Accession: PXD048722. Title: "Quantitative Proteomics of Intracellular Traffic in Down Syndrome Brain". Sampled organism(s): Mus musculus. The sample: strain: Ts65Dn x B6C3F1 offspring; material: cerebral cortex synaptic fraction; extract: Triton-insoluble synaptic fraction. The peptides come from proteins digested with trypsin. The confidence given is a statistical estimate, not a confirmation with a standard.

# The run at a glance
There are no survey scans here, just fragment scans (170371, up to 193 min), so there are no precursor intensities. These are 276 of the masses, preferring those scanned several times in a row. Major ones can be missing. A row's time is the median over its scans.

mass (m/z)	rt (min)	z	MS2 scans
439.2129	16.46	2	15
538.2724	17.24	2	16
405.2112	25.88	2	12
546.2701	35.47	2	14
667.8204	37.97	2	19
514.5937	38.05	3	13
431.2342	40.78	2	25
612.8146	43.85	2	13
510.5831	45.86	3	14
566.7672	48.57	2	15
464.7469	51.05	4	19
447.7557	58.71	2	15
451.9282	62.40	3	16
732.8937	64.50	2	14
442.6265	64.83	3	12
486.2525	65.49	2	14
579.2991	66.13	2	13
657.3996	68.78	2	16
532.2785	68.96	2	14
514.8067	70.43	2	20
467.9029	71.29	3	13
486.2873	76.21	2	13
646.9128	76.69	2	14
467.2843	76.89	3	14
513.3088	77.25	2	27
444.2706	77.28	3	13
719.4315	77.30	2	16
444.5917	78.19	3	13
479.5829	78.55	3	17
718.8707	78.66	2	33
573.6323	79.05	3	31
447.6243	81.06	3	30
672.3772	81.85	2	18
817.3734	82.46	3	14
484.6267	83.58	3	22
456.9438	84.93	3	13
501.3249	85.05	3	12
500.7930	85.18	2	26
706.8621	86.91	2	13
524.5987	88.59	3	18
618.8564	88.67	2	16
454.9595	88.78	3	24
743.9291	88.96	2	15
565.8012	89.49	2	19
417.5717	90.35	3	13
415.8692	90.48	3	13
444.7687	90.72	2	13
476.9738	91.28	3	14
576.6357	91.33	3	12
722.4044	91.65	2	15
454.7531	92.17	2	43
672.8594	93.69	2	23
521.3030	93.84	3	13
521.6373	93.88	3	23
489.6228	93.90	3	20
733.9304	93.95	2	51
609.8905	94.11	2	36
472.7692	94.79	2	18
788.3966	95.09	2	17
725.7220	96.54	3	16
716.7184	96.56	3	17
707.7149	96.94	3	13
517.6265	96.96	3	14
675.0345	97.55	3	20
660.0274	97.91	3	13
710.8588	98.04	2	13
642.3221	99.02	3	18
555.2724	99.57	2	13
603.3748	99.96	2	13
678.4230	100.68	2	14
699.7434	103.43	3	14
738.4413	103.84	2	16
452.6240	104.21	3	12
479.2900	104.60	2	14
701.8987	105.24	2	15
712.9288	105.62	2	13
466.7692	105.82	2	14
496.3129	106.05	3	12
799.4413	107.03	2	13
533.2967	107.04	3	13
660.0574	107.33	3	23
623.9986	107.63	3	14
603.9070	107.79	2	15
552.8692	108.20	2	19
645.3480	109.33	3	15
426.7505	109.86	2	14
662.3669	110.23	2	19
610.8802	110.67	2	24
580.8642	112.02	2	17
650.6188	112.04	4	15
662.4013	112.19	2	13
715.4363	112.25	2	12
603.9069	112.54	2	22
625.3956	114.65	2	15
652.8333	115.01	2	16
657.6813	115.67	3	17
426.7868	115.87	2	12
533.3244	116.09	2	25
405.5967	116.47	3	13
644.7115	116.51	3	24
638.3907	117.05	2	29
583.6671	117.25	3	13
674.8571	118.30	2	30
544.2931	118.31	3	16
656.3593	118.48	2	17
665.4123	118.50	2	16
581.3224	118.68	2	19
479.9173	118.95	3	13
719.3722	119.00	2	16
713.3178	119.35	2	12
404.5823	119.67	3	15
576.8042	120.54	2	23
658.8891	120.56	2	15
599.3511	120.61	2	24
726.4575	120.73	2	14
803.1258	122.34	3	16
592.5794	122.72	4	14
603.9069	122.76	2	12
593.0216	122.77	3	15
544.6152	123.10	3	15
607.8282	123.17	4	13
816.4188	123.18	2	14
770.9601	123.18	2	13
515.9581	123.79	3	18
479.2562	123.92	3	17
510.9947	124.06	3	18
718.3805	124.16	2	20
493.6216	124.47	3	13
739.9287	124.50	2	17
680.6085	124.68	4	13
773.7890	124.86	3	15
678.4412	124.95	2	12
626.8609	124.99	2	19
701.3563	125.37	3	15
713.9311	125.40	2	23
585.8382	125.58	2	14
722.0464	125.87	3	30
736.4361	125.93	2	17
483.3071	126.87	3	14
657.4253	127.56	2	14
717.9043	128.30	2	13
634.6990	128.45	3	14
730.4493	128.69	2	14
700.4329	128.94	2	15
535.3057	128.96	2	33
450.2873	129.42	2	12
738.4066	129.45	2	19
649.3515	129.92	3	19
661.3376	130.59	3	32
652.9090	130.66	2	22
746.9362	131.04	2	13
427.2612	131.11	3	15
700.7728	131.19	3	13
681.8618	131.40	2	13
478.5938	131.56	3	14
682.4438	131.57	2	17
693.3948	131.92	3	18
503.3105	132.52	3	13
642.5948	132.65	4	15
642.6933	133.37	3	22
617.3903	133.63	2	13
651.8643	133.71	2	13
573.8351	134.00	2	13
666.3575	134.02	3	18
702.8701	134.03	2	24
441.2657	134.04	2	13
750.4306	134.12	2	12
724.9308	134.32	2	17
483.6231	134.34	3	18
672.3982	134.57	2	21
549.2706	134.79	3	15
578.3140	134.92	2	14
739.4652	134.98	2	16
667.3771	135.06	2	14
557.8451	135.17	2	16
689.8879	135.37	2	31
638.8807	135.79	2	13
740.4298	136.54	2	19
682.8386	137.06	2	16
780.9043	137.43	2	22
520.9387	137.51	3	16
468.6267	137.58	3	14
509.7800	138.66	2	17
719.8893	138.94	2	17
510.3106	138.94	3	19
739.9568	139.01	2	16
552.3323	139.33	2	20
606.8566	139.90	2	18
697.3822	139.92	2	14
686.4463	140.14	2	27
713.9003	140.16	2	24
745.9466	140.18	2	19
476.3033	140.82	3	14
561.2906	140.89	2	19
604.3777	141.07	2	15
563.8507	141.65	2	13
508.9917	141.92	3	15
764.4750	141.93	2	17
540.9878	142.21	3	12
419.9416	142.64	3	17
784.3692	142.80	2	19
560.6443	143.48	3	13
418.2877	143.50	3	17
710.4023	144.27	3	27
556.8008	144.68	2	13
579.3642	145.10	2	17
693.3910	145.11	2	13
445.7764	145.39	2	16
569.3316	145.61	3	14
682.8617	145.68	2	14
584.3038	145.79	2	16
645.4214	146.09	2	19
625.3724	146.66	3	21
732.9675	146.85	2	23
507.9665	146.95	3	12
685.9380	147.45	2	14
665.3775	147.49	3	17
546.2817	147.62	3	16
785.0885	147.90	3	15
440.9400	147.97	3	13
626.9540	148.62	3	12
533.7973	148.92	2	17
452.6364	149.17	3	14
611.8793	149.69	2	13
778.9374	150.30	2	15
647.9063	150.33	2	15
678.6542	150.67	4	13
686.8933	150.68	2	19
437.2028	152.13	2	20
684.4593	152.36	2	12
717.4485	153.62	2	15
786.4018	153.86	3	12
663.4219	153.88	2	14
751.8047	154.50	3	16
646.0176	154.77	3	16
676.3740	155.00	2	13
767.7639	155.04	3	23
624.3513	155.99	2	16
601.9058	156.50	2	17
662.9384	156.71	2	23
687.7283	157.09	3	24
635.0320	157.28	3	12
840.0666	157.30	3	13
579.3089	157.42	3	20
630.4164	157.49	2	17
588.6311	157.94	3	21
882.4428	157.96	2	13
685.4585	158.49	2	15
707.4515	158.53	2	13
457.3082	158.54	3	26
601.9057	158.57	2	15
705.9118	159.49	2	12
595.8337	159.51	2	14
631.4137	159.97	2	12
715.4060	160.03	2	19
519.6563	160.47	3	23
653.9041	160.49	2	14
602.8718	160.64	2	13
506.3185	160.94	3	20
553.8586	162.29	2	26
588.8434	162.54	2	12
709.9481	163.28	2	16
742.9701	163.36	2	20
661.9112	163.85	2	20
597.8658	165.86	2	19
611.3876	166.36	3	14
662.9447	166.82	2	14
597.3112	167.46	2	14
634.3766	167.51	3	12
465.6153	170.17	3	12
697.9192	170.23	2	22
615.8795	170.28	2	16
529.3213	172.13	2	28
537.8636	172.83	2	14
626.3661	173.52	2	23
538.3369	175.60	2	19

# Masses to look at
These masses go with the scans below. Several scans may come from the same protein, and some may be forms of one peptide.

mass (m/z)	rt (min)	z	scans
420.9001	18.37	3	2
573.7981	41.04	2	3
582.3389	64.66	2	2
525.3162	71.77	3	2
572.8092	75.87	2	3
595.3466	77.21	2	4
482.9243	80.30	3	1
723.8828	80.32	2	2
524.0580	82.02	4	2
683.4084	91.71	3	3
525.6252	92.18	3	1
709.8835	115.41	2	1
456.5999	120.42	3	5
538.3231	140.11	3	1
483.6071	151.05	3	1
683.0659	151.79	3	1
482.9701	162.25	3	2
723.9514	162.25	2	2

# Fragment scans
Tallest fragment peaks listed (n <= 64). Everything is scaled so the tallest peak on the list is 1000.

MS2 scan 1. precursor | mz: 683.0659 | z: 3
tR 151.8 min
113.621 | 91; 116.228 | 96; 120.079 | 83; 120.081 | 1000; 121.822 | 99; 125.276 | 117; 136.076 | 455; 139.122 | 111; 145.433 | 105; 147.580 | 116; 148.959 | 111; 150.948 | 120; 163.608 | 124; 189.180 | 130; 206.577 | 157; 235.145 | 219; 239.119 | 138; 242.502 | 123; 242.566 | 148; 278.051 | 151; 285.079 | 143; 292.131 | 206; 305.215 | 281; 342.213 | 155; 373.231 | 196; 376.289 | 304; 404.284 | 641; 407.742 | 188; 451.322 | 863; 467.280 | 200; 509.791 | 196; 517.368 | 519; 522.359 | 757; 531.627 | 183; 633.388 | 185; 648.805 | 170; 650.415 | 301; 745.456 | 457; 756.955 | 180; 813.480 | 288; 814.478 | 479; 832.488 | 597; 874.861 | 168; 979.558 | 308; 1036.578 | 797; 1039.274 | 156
Fragment ions: 451.322 is y1 | 522.359 is y2 | 650.415 is y3 | 813.480 is y4 | 404.284 is b1 | 517.368 is b2 | 745.456 is b5 | 832.488 is b6 | 979.558 is b7 | 1036.578 is b8 | 633.388 is y3-NH3 | 814.478 is b6-H2O | 376.289 is a1 | 292.131 is internal-YQ | 120.081 is imm. F | 136.076 is imm. Y | 305.215 is intact tag
Candidate: [+304.2071]-VIGNGSFGVVYQAK[+304.2071], 99%

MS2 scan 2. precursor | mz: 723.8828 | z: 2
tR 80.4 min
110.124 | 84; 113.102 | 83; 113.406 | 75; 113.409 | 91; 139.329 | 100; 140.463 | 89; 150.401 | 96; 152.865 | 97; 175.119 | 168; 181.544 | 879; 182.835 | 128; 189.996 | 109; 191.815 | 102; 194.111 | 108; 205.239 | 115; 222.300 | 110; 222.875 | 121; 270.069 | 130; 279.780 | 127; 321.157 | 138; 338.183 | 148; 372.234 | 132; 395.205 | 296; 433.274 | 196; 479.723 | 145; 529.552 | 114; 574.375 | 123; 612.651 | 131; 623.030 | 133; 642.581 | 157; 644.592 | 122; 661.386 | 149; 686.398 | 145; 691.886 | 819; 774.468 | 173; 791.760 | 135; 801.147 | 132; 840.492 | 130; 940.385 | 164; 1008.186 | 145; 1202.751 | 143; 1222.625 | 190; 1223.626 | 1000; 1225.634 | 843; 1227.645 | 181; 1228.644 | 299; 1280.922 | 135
Fragment ions: 175.119 is y1 | 338.183 is y2 | 433.274 is b1 | 661.386 is b3 | 774.468 is b4 | 321.157 is y2-NH3 | 691.886 is precursor-CH4SO²⁺
Candidate: [+304.2071]-QVELSTM[+15.9949]YR, 90%

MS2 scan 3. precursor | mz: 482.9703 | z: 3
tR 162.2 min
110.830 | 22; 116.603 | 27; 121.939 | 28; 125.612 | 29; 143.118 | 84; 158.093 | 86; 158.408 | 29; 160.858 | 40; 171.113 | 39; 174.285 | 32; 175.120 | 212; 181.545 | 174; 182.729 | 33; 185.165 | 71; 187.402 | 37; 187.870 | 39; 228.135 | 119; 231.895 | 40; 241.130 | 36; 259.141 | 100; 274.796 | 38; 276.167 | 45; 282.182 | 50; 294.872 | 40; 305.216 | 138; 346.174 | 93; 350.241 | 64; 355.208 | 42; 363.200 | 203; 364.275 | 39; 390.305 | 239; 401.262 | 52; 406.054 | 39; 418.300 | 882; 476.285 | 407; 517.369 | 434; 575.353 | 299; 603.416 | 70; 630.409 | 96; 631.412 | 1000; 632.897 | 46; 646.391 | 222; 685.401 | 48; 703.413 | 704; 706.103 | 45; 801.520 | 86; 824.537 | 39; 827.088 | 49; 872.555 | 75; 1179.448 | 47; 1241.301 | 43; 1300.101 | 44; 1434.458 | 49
Fragment ions: 175.120 is y1 | 276.167 is y2 | 363.200 is y3 | 476.285 is y4 | 575.353 is y5 | 646.391 is y6 | 703.413 is y7 | 418.300 is b1 | 517.369 is b2 | 631.412 is b3 | 801.520 is b5 | 872.555 is b6 | 158.093 is y1-NH3 | 259.141 is y2-NH3 | 346.174 is y3-NH3 | 685.401 is y7-H2O | 390.305 is a1 | 603.416 is a3 | 143.118 is internal-IG-CO | 171.113 is internal-IG | 228.135 is internal-NI | 305.216 is intact tag
Candidate: [+304.2071]-IVNIGAVLSTR, 99%

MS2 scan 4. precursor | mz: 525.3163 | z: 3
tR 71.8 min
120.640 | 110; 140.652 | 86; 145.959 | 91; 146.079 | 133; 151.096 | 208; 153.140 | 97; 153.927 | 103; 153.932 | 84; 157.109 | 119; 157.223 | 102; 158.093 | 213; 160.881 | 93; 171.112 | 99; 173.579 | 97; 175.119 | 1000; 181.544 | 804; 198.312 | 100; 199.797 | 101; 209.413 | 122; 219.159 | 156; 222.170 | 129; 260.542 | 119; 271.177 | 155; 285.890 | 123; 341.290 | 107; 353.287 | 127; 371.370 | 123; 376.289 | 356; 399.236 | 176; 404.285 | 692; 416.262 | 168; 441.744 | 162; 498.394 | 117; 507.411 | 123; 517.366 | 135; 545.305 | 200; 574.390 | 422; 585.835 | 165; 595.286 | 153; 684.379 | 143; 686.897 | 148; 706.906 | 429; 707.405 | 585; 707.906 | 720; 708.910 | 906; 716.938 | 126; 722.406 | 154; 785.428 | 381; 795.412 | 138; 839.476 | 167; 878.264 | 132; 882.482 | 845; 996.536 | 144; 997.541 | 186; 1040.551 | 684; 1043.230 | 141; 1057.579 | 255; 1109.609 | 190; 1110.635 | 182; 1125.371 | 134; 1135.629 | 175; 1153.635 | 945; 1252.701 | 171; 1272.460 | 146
Fragment ions: 175.119 is y1 | 416.262 is y3 | 545.305 is y4 | 1057.579 is y9 | 585.835 is y10²⁺ | 404.285 is b1 | 517.366 is b2 | 574.390 is b3 | 157.109 is y1-H2O | 158.093 is y1-NH3 | 271.177 is y2-NH3 | 399.236 is y3-NH3 | 684.379 is y5-NH3 | 785.428 is y6-NH3 | 882.482 is y7-NH3 | 441.744 is y7-NH3²⁺ | 1040.551 is y9-NH3 | 1153.635 is y10-NH3 | 376.289 is a1 | 171.112 is internal-LG
Candidate: [+304.2071]-VLGTPTREQIR, 99%

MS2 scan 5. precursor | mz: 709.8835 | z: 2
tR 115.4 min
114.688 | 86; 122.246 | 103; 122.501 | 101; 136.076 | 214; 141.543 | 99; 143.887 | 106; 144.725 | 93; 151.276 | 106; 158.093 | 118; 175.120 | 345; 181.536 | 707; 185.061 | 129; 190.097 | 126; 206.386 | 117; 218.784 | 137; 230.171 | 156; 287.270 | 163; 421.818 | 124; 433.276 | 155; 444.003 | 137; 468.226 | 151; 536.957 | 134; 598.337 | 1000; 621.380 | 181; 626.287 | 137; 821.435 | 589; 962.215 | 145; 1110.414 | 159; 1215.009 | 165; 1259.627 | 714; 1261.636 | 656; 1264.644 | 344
Fragment ions: 175.120 is y1 | 598.337 is y4 | 433.276 is b1 | 821.435 is b5 | 158.093 is y1-NH3 | 468.226 is y3-NH3 | 136.076 is imm. Y
Candidate: [+304.2071]-QSSVDIYFR, 90%

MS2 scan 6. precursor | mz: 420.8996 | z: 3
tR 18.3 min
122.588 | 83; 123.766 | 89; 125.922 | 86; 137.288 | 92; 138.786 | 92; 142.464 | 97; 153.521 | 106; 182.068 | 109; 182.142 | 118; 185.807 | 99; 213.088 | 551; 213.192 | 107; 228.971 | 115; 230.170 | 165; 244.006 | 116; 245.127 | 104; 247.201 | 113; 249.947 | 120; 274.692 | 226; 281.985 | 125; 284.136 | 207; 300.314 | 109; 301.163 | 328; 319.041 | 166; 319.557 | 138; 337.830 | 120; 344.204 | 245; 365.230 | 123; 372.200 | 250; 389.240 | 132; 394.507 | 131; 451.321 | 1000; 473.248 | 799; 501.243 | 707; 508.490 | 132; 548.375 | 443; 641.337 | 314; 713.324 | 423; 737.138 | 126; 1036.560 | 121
Fragment ions: 451.321 is y1 | 548.375 is y2 | 274.692 is y2²⁺ | 301.163 is b3 | 372.200 is b4 | 501.243 is b5 | 713.324 is b7 | 284.136 is b3-NH3 | 344.204 is a4 | 473.248 is a5 | 213.088 is internal-PD
Candidate: SGRAEPDPK[+304.2071], 99%

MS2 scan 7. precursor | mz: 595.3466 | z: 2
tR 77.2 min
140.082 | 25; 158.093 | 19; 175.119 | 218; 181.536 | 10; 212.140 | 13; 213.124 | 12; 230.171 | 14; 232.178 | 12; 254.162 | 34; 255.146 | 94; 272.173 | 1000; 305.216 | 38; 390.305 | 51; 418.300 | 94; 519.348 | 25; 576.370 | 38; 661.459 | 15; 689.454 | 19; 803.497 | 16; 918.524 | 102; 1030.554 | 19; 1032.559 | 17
Fragment ions: 175.119 is y1 | 272.173 is y2 | 418.300 is b1 | 519.348 is b2 | 576.370 is b3 | 689.454 is b4 | 803.497 is b5 | 918.524 is b6 | 158.093 is y1-NH3 | 254.162 is y2-H2O | 255.146 is y2-NH3 | 390.305 is a1 | 661.459 is a4 | 305.216 is intact tag
Candidate: [+304.2071]-ITGINDPR, 99%

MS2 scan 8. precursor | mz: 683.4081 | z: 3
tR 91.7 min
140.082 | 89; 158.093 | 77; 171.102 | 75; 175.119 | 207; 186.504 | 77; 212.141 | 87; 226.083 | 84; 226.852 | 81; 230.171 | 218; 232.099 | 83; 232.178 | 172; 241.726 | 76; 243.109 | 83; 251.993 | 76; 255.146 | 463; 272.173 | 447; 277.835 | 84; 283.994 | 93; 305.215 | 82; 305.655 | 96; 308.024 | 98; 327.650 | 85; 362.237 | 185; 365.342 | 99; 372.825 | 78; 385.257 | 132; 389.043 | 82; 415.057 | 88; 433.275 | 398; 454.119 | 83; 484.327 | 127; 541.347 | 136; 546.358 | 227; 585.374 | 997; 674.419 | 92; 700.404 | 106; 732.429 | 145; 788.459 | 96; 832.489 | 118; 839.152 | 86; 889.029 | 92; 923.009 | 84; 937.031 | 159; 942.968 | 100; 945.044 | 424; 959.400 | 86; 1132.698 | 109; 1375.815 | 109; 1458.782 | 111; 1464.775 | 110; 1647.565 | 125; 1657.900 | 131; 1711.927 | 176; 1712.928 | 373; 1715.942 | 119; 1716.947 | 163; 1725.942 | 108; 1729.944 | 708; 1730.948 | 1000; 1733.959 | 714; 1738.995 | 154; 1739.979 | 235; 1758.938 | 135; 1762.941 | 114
Fragment ions: 175.119 is y1 | 272.173 is y2 | 385.257 is y3 | 484.327 is y4 | 585.374 is y5 | 700.404 is y6 | 1132.698 is y7 | 362.237 is b1 | 433.275 is b2 | 546.358 is b3 | 674.419 is b4 | 788.459 is b5 | 732.429 is b8²⁺ | 832.489 is b10²⁺ | 889.029 is b11²⁺ | 158.093 is y1-NH3 | 255.146 is y2-NH3 | 305.215 is intact tag
Candidate: [+304.2071]-GALQNQK[+304.2071]DTVLPR, 99%

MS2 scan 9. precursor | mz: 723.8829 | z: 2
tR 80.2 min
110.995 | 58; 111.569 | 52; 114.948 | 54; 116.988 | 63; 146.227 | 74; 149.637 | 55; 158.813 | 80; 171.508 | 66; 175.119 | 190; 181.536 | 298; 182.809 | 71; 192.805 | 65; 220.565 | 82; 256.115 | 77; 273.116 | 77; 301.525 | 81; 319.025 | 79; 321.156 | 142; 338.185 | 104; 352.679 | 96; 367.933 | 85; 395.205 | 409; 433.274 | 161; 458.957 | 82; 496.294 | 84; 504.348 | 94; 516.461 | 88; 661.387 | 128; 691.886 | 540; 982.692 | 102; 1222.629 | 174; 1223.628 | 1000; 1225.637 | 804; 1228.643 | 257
The same precursor as scan 2 and at about the same time. The peaks in common include scan 2's b1, b3, y1 and y2.
Fragment ions: 175.119 is y1 | 338.185 is y2 | 433.274 is b1 | 661.387 is b3 | 321.156 is y2-NH3 | 504.348 is a2 | 691.886 is precursor-CH4SO²⁺
Candidate: [+304.2071]-QVELSTM[+15.9949]YR, 90%

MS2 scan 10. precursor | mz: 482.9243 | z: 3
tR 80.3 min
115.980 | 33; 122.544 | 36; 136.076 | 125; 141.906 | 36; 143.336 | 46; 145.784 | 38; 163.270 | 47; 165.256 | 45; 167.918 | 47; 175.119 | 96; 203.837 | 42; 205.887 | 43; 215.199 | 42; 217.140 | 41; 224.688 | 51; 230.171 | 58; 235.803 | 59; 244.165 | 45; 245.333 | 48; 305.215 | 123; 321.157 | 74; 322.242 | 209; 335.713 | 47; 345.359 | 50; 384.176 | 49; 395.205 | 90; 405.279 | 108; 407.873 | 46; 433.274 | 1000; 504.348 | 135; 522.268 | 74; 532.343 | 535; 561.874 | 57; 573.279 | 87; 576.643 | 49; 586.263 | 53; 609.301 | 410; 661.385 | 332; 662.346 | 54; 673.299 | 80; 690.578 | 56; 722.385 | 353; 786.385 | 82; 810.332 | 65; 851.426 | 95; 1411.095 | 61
Same neutral mass as scan 2, at another charge and at about the same time. Shared peaks include that scan's b1, b3 and y1.
Fragment ions: 175.119 is y1 | 586.263 is y4 | 673.299 is y5 | 786.385 is y6 | 433.274 is b1 | 532.343 is b2 | 661.385 is b3 | 321.157 is y2-NH3 | 522.268 is y4-CH4SO | 609.301 is y5-CH4SO | 722.385 is y6-CH4SO | 851.426 is y7-CH4SO | 405.279 is a1 | 504.348 is a2 | 136.076 is imm. Y | 305.215 is intact tag
Candidate: [+304.2071]-QVELSTM[+15.9949]YR, 99%

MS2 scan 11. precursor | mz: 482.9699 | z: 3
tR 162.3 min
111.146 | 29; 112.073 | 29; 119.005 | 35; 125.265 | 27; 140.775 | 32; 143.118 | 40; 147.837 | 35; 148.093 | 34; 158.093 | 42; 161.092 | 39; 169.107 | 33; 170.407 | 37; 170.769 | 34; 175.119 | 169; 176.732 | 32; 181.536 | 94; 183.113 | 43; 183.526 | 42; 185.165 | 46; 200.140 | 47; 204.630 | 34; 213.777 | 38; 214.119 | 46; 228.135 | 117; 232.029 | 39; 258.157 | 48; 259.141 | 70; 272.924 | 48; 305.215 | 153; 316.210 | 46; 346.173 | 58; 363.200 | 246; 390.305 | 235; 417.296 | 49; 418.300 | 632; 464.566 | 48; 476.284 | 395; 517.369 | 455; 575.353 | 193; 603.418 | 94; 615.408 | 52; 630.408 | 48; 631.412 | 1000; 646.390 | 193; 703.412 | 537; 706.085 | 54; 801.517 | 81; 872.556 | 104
The same precursor as scan 3 and at about the same time. Recurring here: scan 3's b5, b6, y1, y3, y4, y5, y6 and y7.
Fragment ions: 175.119 is y1 | 363.200 is y3 | 476.284 is y4 | 575.353 is y5 | 646.390 is y6 | 703.412 is y7 | 418.300 is b1 | 517.369 is b2 | 631.412 is b3 | 801.517 is b5 | 872.556 is b6 | 158.093 is y1-NH3 | 258.157 is y2-H2O | 259.141 is y2-NH3 | 346.173 is y3-NH3 | 390.305 is a1 | 603.418 is a3 | 200.140 is internal-NI-CO | 214.119 is internal-VN | 228.135 is internal-NI | 305.215 is intact tag
Candidate: [+304.2071]-IVNIGAVLSTR, 99%

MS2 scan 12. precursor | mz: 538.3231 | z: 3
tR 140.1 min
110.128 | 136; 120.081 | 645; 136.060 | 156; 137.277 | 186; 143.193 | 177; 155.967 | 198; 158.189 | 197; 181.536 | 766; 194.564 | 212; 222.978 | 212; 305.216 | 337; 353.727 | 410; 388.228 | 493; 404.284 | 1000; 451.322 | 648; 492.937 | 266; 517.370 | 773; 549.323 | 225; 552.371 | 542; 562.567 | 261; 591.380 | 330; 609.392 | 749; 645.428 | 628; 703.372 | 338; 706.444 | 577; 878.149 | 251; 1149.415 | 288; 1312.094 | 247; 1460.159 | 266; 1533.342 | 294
Fragment ions: 451.322 is y1 | 552.371 is y2 | 609.392 is y3 | 706.444 is y4 | 353.727 is y4²⁺ | 404.284 is b1 | 517.370 is b2 | 645.428 is b3 | 591.380 is y3-H2O | 120.081 is imm. F | 305.216 is intact tag
Candidate: [+304.2071]-VLQFDPGTK[+304.2071], 99%

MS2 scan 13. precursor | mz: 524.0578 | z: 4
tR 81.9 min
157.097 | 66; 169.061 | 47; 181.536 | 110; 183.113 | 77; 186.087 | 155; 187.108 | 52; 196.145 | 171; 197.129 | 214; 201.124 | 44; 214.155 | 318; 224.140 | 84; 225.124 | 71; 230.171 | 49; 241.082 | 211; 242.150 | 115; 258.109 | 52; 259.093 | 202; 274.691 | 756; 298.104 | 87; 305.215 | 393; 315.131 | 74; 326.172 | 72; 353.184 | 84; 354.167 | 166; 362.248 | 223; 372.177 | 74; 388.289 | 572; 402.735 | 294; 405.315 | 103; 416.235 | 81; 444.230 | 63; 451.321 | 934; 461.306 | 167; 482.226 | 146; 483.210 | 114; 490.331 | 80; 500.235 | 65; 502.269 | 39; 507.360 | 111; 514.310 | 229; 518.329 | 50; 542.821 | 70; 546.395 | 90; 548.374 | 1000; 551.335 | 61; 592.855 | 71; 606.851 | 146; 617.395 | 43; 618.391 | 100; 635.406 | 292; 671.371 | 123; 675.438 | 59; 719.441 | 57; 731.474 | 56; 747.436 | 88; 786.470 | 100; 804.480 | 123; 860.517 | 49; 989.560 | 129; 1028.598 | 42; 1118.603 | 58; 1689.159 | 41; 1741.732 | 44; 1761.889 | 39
Fragment ions: 451.321 is y1 | 548.374 is y2 | 274.691 is y2²⁺ | 635.406 is y3 | 242.150 is b2 | 500.235 is b4 | 617.395 is y3-H2O | 224.140 is b2-H2O | 225.124 is b2-NH3 | 353.184 is b3-H2O | 354.167 is b3-NH3 | 482.226 is b4-H2O | 483.210 is b4-NH3 | 1028.598 is b6-NH3 | 514.310 is b6-H2O²⁺ | 542.821 is b7-H2O²⁺ | 606.851 is b8-H2O²⁺ | 671.371 is b9-H2O²⁺ | 214.155 is a2 | 186.087 is internal-GQ | 187.108 is internal-VS | 241.082 is internal-EE-H2O | 258.109 is internal-QE | 259.093 is internal-EE | 315.131 is internal-GQE | 372.177 is internal-IEE | 490.331 is internal-K[+304.2071]G | 546.395 is internal-LK[+304.2071] | 618.391 is internal-K[+304.2071]GQ | 675.438 is internal-ELK[+304.2071] | 731.474 is internal-LK[+304.2071]GQ | 747.436 is internal-K[+304.2071]GQE | 804.480 is internal-EELK[+304.2071] | 305.215 is intact tag
Candidate: QIEELK[+304.2071]GQEVSPK[+304.2071], 90%

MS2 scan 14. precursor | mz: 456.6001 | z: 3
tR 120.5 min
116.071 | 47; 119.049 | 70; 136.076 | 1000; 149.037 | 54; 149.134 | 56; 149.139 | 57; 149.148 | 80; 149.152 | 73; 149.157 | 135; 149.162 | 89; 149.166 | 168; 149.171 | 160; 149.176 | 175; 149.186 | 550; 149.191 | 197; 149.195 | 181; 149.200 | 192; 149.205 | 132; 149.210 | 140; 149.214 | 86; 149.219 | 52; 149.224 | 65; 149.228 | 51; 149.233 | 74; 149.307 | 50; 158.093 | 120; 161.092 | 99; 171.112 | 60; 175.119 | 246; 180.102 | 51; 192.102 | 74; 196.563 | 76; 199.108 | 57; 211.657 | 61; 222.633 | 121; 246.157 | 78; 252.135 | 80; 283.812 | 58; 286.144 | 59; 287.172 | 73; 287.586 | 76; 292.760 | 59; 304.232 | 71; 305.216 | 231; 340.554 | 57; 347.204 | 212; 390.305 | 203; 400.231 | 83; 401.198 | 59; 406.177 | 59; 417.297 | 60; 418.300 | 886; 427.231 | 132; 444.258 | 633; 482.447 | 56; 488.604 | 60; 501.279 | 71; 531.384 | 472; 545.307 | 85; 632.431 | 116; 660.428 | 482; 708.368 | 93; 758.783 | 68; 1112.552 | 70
Fragment ions: 175.119 is y1 | 246.157 is y2 | 347.204 is y3 | 444.258 is y4 | 222.633 is y4²⁺ | 545.307 is y5 | 708.368 is y6 | 418.300 is b1 | 531.384 is b2 | 660.428 is b3 | 158.093 is y1-NH3 | 427.231 is y4-NH3 | 390.305 is a1 | 632.431 is a3 | 171.112 is internal-TP-CO | 199.108 is internal-TP | 136.076 is imm. Y | 305.216 is intact tag
Candidate: [+304.2071]-LLEYTPTAR, 99%

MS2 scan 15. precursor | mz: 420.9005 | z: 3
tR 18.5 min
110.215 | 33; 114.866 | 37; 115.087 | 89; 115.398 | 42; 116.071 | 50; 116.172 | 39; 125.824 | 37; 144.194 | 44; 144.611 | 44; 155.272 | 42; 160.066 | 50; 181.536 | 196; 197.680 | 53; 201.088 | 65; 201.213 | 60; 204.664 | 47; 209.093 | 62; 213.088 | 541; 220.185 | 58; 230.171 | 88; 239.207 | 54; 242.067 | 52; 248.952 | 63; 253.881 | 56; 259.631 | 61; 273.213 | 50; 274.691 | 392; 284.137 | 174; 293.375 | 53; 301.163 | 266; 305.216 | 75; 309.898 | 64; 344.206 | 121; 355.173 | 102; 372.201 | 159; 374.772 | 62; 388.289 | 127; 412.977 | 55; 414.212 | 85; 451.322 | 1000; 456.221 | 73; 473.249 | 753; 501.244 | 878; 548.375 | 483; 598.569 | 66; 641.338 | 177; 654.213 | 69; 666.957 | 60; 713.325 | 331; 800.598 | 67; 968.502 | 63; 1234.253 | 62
Same precursor as scan 6 and at about the same time. Recurring here: that scan's b3, b4, b5, b7, y1, y2 and y2²⁺.
Fragment ions: 451.322 is y1 | 548.375 is y2 | 274.691 is y2²⁺ | 301.163 is b3 | 372.201 is b4 | 501.244 is b5 | 713.325 is b7 | 284.137 is b3-NH3 | 355.173 is b4-NH3 | 344.206 is a4 | 473.249 is a5 | 201.088 is internal-AE | 213.088 is internal-PD | 414.212 is internal-GRAE | 305.216 is intact tag
Candidate: SGRAEPDPK[+304.2071], 99%

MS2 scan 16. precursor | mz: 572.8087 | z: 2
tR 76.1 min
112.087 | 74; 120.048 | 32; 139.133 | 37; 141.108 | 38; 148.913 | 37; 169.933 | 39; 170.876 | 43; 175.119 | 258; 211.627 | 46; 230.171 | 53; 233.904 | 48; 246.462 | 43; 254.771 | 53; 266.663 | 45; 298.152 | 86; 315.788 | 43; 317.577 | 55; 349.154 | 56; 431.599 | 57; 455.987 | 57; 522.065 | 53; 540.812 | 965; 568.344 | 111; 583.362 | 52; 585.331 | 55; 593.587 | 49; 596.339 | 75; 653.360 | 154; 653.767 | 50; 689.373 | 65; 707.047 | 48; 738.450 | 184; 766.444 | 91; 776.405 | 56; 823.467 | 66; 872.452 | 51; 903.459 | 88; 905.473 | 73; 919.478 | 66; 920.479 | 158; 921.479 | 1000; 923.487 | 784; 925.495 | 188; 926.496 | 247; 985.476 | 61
Fragment ions: 175.119 is y1 | 596.339 is b3 | 653.360 is b4 | 766.444 is b5 | 823.467 is b6 | 689.373 is y7-CH4SO | 568.344 is a3 | 738.450 is a5 | 540.812 is precursor-CH4SO²⁺ | 112.087 is imm. R-NH3
Candidate: [+304.2071]-SGFGIGM[+15.9949]R, 90%

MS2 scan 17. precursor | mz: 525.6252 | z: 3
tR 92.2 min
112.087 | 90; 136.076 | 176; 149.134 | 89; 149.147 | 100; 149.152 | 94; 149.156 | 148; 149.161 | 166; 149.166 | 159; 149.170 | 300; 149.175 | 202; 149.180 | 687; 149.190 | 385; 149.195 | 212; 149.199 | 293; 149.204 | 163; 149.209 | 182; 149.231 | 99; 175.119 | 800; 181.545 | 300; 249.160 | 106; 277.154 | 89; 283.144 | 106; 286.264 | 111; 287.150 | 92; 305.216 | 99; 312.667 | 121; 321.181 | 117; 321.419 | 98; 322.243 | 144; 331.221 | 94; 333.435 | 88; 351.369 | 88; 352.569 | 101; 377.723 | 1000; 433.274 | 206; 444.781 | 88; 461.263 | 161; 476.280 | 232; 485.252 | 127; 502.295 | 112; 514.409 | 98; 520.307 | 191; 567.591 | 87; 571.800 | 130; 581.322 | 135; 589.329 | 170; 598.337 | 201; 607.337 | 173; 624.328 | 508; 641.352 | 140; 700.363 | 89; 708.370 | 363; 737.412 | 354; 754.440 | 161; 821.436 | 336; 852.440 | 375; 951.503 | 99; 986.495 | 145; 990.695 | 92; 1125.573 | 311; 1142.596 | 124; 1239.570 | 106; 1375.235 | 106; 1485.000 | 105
Relative to scan 5, the neutral mass is about 156.10 Da heavier. Recurring here: scan 5's b1, b5 and y1. Moved by the same mass: that scan's y4 to 754.440 (y5 here).
Fragment ions: 175.119 is y1 | 331.221 is y2 | 641.352 is y4 | 321.181 is y4²⁺ | 754.440 is y5 | 377.723 is y5²⁺ | 1142.596 is y9 | 571.800 is y9²⁺ | 433.274 is b1 | 520.307 is b2 | 607.337 is b3 | 821.436 is b5 | 461.263 is y3-NH3 | 624.328 is y4-NH3 | 312.667 is y4-NH3²⁺ | 737.412 is y5-NH3 | 852.440 is y6-NH3 | 951.503 is y7-NH3 | 1125.573 is y9-NH3 | 502.295 is b2-H2O | 589.329 is b3-H2O | 249.160 is internal-IY-CO | 277.154 is internal-IY | 112.087 is imm. R-NH3 | 136.076 is imm. Y | 305.216 is intact tag
Candidate: [+304.2071]-QSSVDIYFRR, 99%

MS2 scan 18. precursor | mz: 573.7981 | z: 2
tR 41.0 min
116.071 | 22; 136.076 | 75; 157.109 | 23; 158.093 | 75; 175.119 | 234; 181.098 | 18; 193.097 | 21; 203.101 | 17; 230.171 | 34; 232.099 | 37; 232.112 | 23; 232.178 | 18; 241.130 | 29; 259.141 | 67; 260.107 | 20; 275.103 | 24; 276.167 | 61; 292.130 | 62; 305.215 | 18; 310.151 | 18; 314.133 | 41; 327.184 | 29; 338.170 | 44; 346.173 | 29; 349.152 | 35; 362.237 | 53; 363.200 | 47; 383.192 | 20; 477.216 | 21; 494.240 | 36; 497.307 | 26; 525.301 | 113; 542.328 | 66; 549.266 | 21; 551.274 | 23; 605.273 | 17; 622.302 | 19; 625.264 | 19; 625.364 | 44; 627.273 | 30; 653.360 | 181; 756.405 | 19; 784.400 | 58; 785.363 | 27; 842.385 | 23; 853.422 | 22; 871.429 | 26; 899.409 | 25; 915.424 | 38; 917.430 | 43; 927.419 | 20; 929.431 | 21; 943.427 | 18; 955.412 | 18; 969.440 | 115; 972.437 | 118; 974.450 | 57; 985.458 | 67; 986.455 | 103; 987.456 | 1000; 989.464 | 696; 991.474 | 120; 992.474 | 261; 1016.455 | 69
Fragment ions: 175.119 is y1 | 276.167 is y2 | 363.200 is y3 | 494.240 is y4 | 622.302 is y5 | 785.363 is y6 | 362.237 is b1 | 525.301 is b2 | 653.360 is b3 | 784.400 is b4 | 871.429 is b5 | 157.109 is y1-H2O | 158.093 is y1-NH3 | 259.141 is y2-NH3 | 346.173 is y3-NH3 | 477.216 is y4-NH3 | 605.273 is y5-NH3 | 853.422 is b5-H2O | 497.307 is a2 | 625.364 is a3 | 756.405 is a4 | 136.076 is imm. Y | 305.215 is intact tag
Candidate: [+304.2071]-GYQMSTR, 99%

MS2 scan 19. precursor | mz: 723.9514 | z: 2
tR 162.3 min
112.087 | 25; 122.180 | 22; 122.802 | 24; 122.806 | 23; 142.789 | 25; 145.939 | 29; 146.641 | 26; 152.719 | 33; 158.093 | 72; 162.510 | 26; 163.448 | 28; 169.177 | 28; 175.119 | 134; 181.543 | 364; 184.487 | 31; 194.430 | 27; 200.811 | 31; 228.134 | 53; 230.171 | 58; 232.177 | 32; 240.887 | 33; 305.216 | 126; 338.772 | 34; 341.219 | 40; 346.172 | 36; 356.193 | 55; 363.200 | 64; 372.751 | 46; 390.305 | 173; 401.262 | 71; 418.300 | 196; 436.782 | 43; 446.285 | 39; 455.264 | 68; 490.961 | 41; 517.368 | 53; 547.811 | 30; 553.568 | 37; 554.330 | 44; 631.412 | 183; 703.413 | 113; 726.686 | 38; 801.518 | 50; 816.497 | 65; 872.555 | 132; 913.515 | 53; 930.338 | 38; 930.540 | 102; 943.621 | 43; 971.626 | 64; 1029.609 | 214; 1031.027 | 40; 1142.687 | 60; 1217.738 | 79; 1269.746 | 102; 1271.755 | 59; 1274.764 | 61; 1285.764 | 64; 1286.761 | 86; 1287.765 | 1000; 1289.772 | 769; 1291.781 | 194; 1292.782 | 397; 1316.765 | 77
The same neutral mass as scan 11, at another charge and at about the same time. The peaks in common include that scan's b1, b2, b3, b5, b6, y1, y3 and y7.
Fragment ions: 175.119 is y1 | 363.200 is y3 | 703.413 is y7 | 816.497 is y8 | 930.540 is y9 | 1029.609 is y10 | 418.300 is b1 | 517.368 is b2 | 631.412 is b3 | 801.518 is b5 | 872.555 is b6 | 971.626 is b7 | 158.093 is y1-NH3 | 346.172 is y3-NH3 | 913.515 is y9-NH3 | 390.305 is a1 | 228.134 is internal-GAV | 341.219 is internal-IGAV | 356.193 is internal-NIGA | 112.087 is imm. R-NH3 | 305.216 is intact tag
Candidate: [+304.2071]-IVNIGAVLSTR, 99%

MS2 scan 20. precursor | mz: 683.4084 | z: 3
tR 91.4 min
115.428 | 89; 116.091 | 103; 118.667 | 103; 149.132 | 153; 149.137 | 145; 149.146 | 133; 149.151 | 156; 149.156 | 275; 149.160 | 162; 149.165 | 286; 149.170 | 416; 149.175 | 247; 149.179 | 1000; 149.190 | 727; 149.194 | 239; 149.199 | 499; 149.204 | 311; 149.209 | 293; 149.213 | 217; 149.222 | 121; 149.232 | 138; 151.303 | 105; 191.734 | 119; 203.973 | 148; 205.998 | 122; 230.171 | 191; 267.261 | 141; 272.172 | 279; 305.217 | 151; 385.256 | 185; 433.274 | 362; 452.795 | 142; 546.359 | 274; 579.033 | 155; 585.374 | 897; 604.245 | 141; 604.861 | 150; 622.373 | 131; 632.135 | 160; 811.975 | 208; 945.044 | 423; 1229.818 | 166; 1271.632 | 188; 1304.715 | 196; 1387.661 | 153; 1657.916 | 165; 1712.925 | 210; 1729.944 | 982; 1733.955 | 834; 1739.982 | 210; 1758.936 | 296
The same precursor as scan 8 and at about the same time. The peaks in common include that scan's b2, b3, y2, y3 and y5.
Fragment ions: 272.172 is y2 | 385.256 is y3 | 585.374 is y5 | 433.274 is b2 | 546.359 is b3 | 622.373 is y8-NH3²⁺ | 305.217 is intact tag
Candidate: [+304.2071]-GALQNQK[+304.2071]DTVLPR, 90%

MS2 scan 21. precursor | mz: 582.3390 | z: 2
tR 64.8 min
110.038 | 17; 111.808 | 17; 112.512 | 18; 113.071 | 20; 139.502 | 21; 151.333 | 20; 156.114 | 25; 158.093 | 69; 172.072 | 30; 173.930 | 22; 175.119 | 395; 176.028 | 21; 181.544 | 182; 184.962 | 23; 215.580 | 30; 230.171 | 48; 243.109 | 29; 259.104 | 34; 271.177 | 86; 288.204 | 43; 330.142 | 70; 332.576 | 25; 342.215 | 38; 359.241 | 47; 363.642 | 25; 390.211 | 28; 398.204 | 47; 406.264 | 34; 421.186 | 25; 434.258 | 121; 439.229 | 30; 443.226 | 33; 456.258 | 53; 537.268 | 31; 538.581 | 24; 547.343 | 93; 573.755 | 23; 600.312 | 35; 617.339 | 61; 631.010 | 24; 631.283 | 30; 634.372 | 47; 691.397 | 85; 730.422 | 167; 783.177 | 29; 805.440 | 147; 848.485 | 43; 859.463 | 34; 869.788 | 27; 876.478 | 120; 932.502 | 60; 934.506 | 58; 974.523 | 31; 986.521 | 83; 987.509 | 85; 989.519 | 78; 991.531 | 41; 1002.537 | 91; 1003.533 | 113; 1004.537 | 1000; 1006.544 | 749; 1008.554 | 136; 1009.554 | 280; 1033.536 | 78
Fragment ions: 175.119 is y1 | 288.204 is y2 | 359.241 is y3 | 617.339 is y6 | 730.422 is y7 | 434.258 is b1 | 547.343 is b2 | 634.372 is b3 | 691.397 is b4 | 805.440 is b5 | 876.478 is b6 | 158.093 is y1-NH3 | 271.177 is y2-NH3 | 342.215 is y3-NH3 | 456.258 is y4-NH3 | 600.312 is y6-NH3 | 406.264 is a1 | 848.485 is a6 | 243.109 is internal-GNA | 259.104 is internal-SGN | 330.142 is internal-SGNA
Candidate: [+304.2071]-EISGNALR, 99%

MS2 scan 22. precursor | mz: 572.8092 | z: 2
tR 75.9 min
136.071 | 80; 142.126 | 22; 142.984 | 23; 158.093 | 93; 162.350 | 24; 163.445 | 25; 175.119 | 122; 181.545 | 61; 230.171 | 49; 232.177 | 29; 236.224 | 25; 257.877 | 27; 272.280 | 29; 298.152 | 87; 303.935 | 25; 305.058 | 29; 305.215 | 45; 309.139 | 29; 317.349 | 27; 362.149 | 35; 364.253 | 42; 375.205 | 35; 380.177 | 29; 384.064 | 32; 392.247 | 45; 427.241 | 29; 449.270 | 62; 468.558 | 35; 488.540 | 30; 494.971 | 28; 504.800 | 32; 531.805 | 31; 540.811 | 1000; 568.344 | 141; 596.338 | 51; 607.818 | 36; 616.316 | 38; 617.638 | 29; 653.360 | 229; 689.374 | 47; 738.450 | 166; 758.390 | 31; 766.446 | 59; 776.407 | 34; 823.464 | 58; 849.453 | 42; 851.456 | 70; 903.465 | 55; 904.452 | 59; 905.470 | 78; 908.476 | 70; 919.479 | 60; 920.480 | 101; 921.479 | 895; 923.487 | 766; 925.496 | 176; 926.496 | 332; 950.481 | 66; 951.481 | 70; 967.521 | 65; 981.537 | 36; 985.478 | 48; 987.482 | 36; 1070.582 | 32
Same precursor as scan 16 and at about the same time. Shared peaks include scan 16's b3, b4, b5, b6 and y1.
Fragment ions: 175.119 is y1 | 392.247 is b1 | 449.270 is b2 | 596.338 is b3 | 653.360 is b4 | 766.446 is b5 | 823.464 is b6 | 158.093 is y1-NH3 | 362.149 is y3-NH3 | 689.374 is y7-CH4SO | 364.253 is a1 | 568.344 is a3 | 738.450 is a5 | 540.811 is precursor-CH4SO²⁺ | 305.215 is intact tag
Candidate: [+304.2071]-SGFGIGM[+15.9949]R, 90%

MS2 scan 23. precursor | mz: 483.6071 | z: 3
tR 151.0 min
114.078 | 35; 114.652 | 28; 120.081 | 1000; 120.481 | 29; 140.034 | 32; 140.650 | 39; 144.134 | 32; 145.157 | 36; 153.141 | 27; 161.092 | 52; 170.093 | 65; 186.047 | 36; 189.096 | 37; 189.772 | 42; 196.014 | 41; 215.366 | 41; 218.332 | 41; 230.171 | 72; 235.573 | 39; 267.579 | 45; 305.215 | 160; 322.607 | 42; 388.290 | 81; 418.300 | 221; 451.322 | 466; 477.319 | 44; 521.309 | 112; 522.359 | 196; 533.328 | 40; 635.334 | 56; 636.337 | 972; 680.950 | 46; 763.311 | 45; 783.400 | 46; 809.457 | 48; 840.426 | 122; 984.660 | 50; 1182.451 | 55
Fragment ions: 451.322 is y1 | 522.359 is y2 | 418.300 is b1 | 521.309 is b2 | 636.337 is b3 | 783.400 is b4 | 840.426 is b5 | 120.081 is imm. F | 305.215 is intact tag
Candidate: [+304.2071]-LCDFGSAK[+304.2071], 99%

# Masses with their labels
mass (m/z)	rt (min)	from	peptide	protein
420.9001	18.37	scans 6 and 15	SGRAEPDPK[+304.2071]	Grin1
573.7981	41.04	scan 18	[+304.2071]-GYQMSTR	Grin1
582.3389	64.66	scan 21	[+304.2071]-EISGNALR	Grin1
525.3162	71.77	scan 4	[+304.2071]-VLGTPTREQIR	Gsk3b (or a close relative)
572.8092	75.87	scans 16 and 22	[+304.2071]-SGFGIGM[+15.9949]R	Grin1
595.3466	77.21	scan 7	[+304.2071]-ITGINDPR	Grin1
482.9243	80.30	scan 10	[+304.2071]-QVELSTM[+15.9949]YR	Grin1
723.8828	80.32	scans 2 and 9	[+304.2071]-QVELSTM[+15.9949]YR	Grin1
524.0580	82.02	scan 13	QIEELK[+304.2071]GQEVSPK[+304.2071]	Uchl1
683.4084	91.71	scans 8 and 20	[+304.2071]-GALQNQK[+304.2071]DTVLPR	Grin1
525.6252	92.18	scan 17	[+304.2071]-QSSVDIYFRR	Grin1
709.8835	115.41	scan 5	[+304.2071]-QSSVDIYFR	Grin1
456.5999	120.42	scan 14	[+304.2071]-LLEYTPTAR	Gsk3b
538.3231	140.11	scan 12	[+304.2071]-VLQFDPGTK[+304.2071]	Grin1
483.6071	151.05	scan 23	[+304.2071]-LCDFGSAK[+304.2071]	Gsk3b (or a close relative)
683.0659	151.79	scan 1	[+304.2071]-VIGNGSFGVVYQAK[+304.2071]	Gsk3b
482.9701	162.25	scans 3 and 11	[+304.2071]-IVNIGAVLSTR	Grin1
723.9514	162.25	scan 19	[+304.2071]-IVNIGAVLSTR	Grin1

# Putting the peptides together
- Scans 1, 4, 14 and 23: 4 peptides of Glycogen synthase kinase-3 beta (Gsk3b, Q9WV60). These scans cover residues 61-74, 198-205, 272-282 and 320-328 of its 420 residues. 2 of the peptides could also come from a close relative.
- Scans 2, 3, 5, 6, 7, 8, 9, 10, 11, 12, 15, 16, 17, 18, 19, 20, 21 and 22: 11 peptides of Glutamate receptor ionotropic, NMDA 1 (Grin1, P35438). These scans cover residues 26-36, 194-202, 253-260, 391-397, 664-671, 686-704, 756-763, 867-875 and 907-919 of its 938 residues.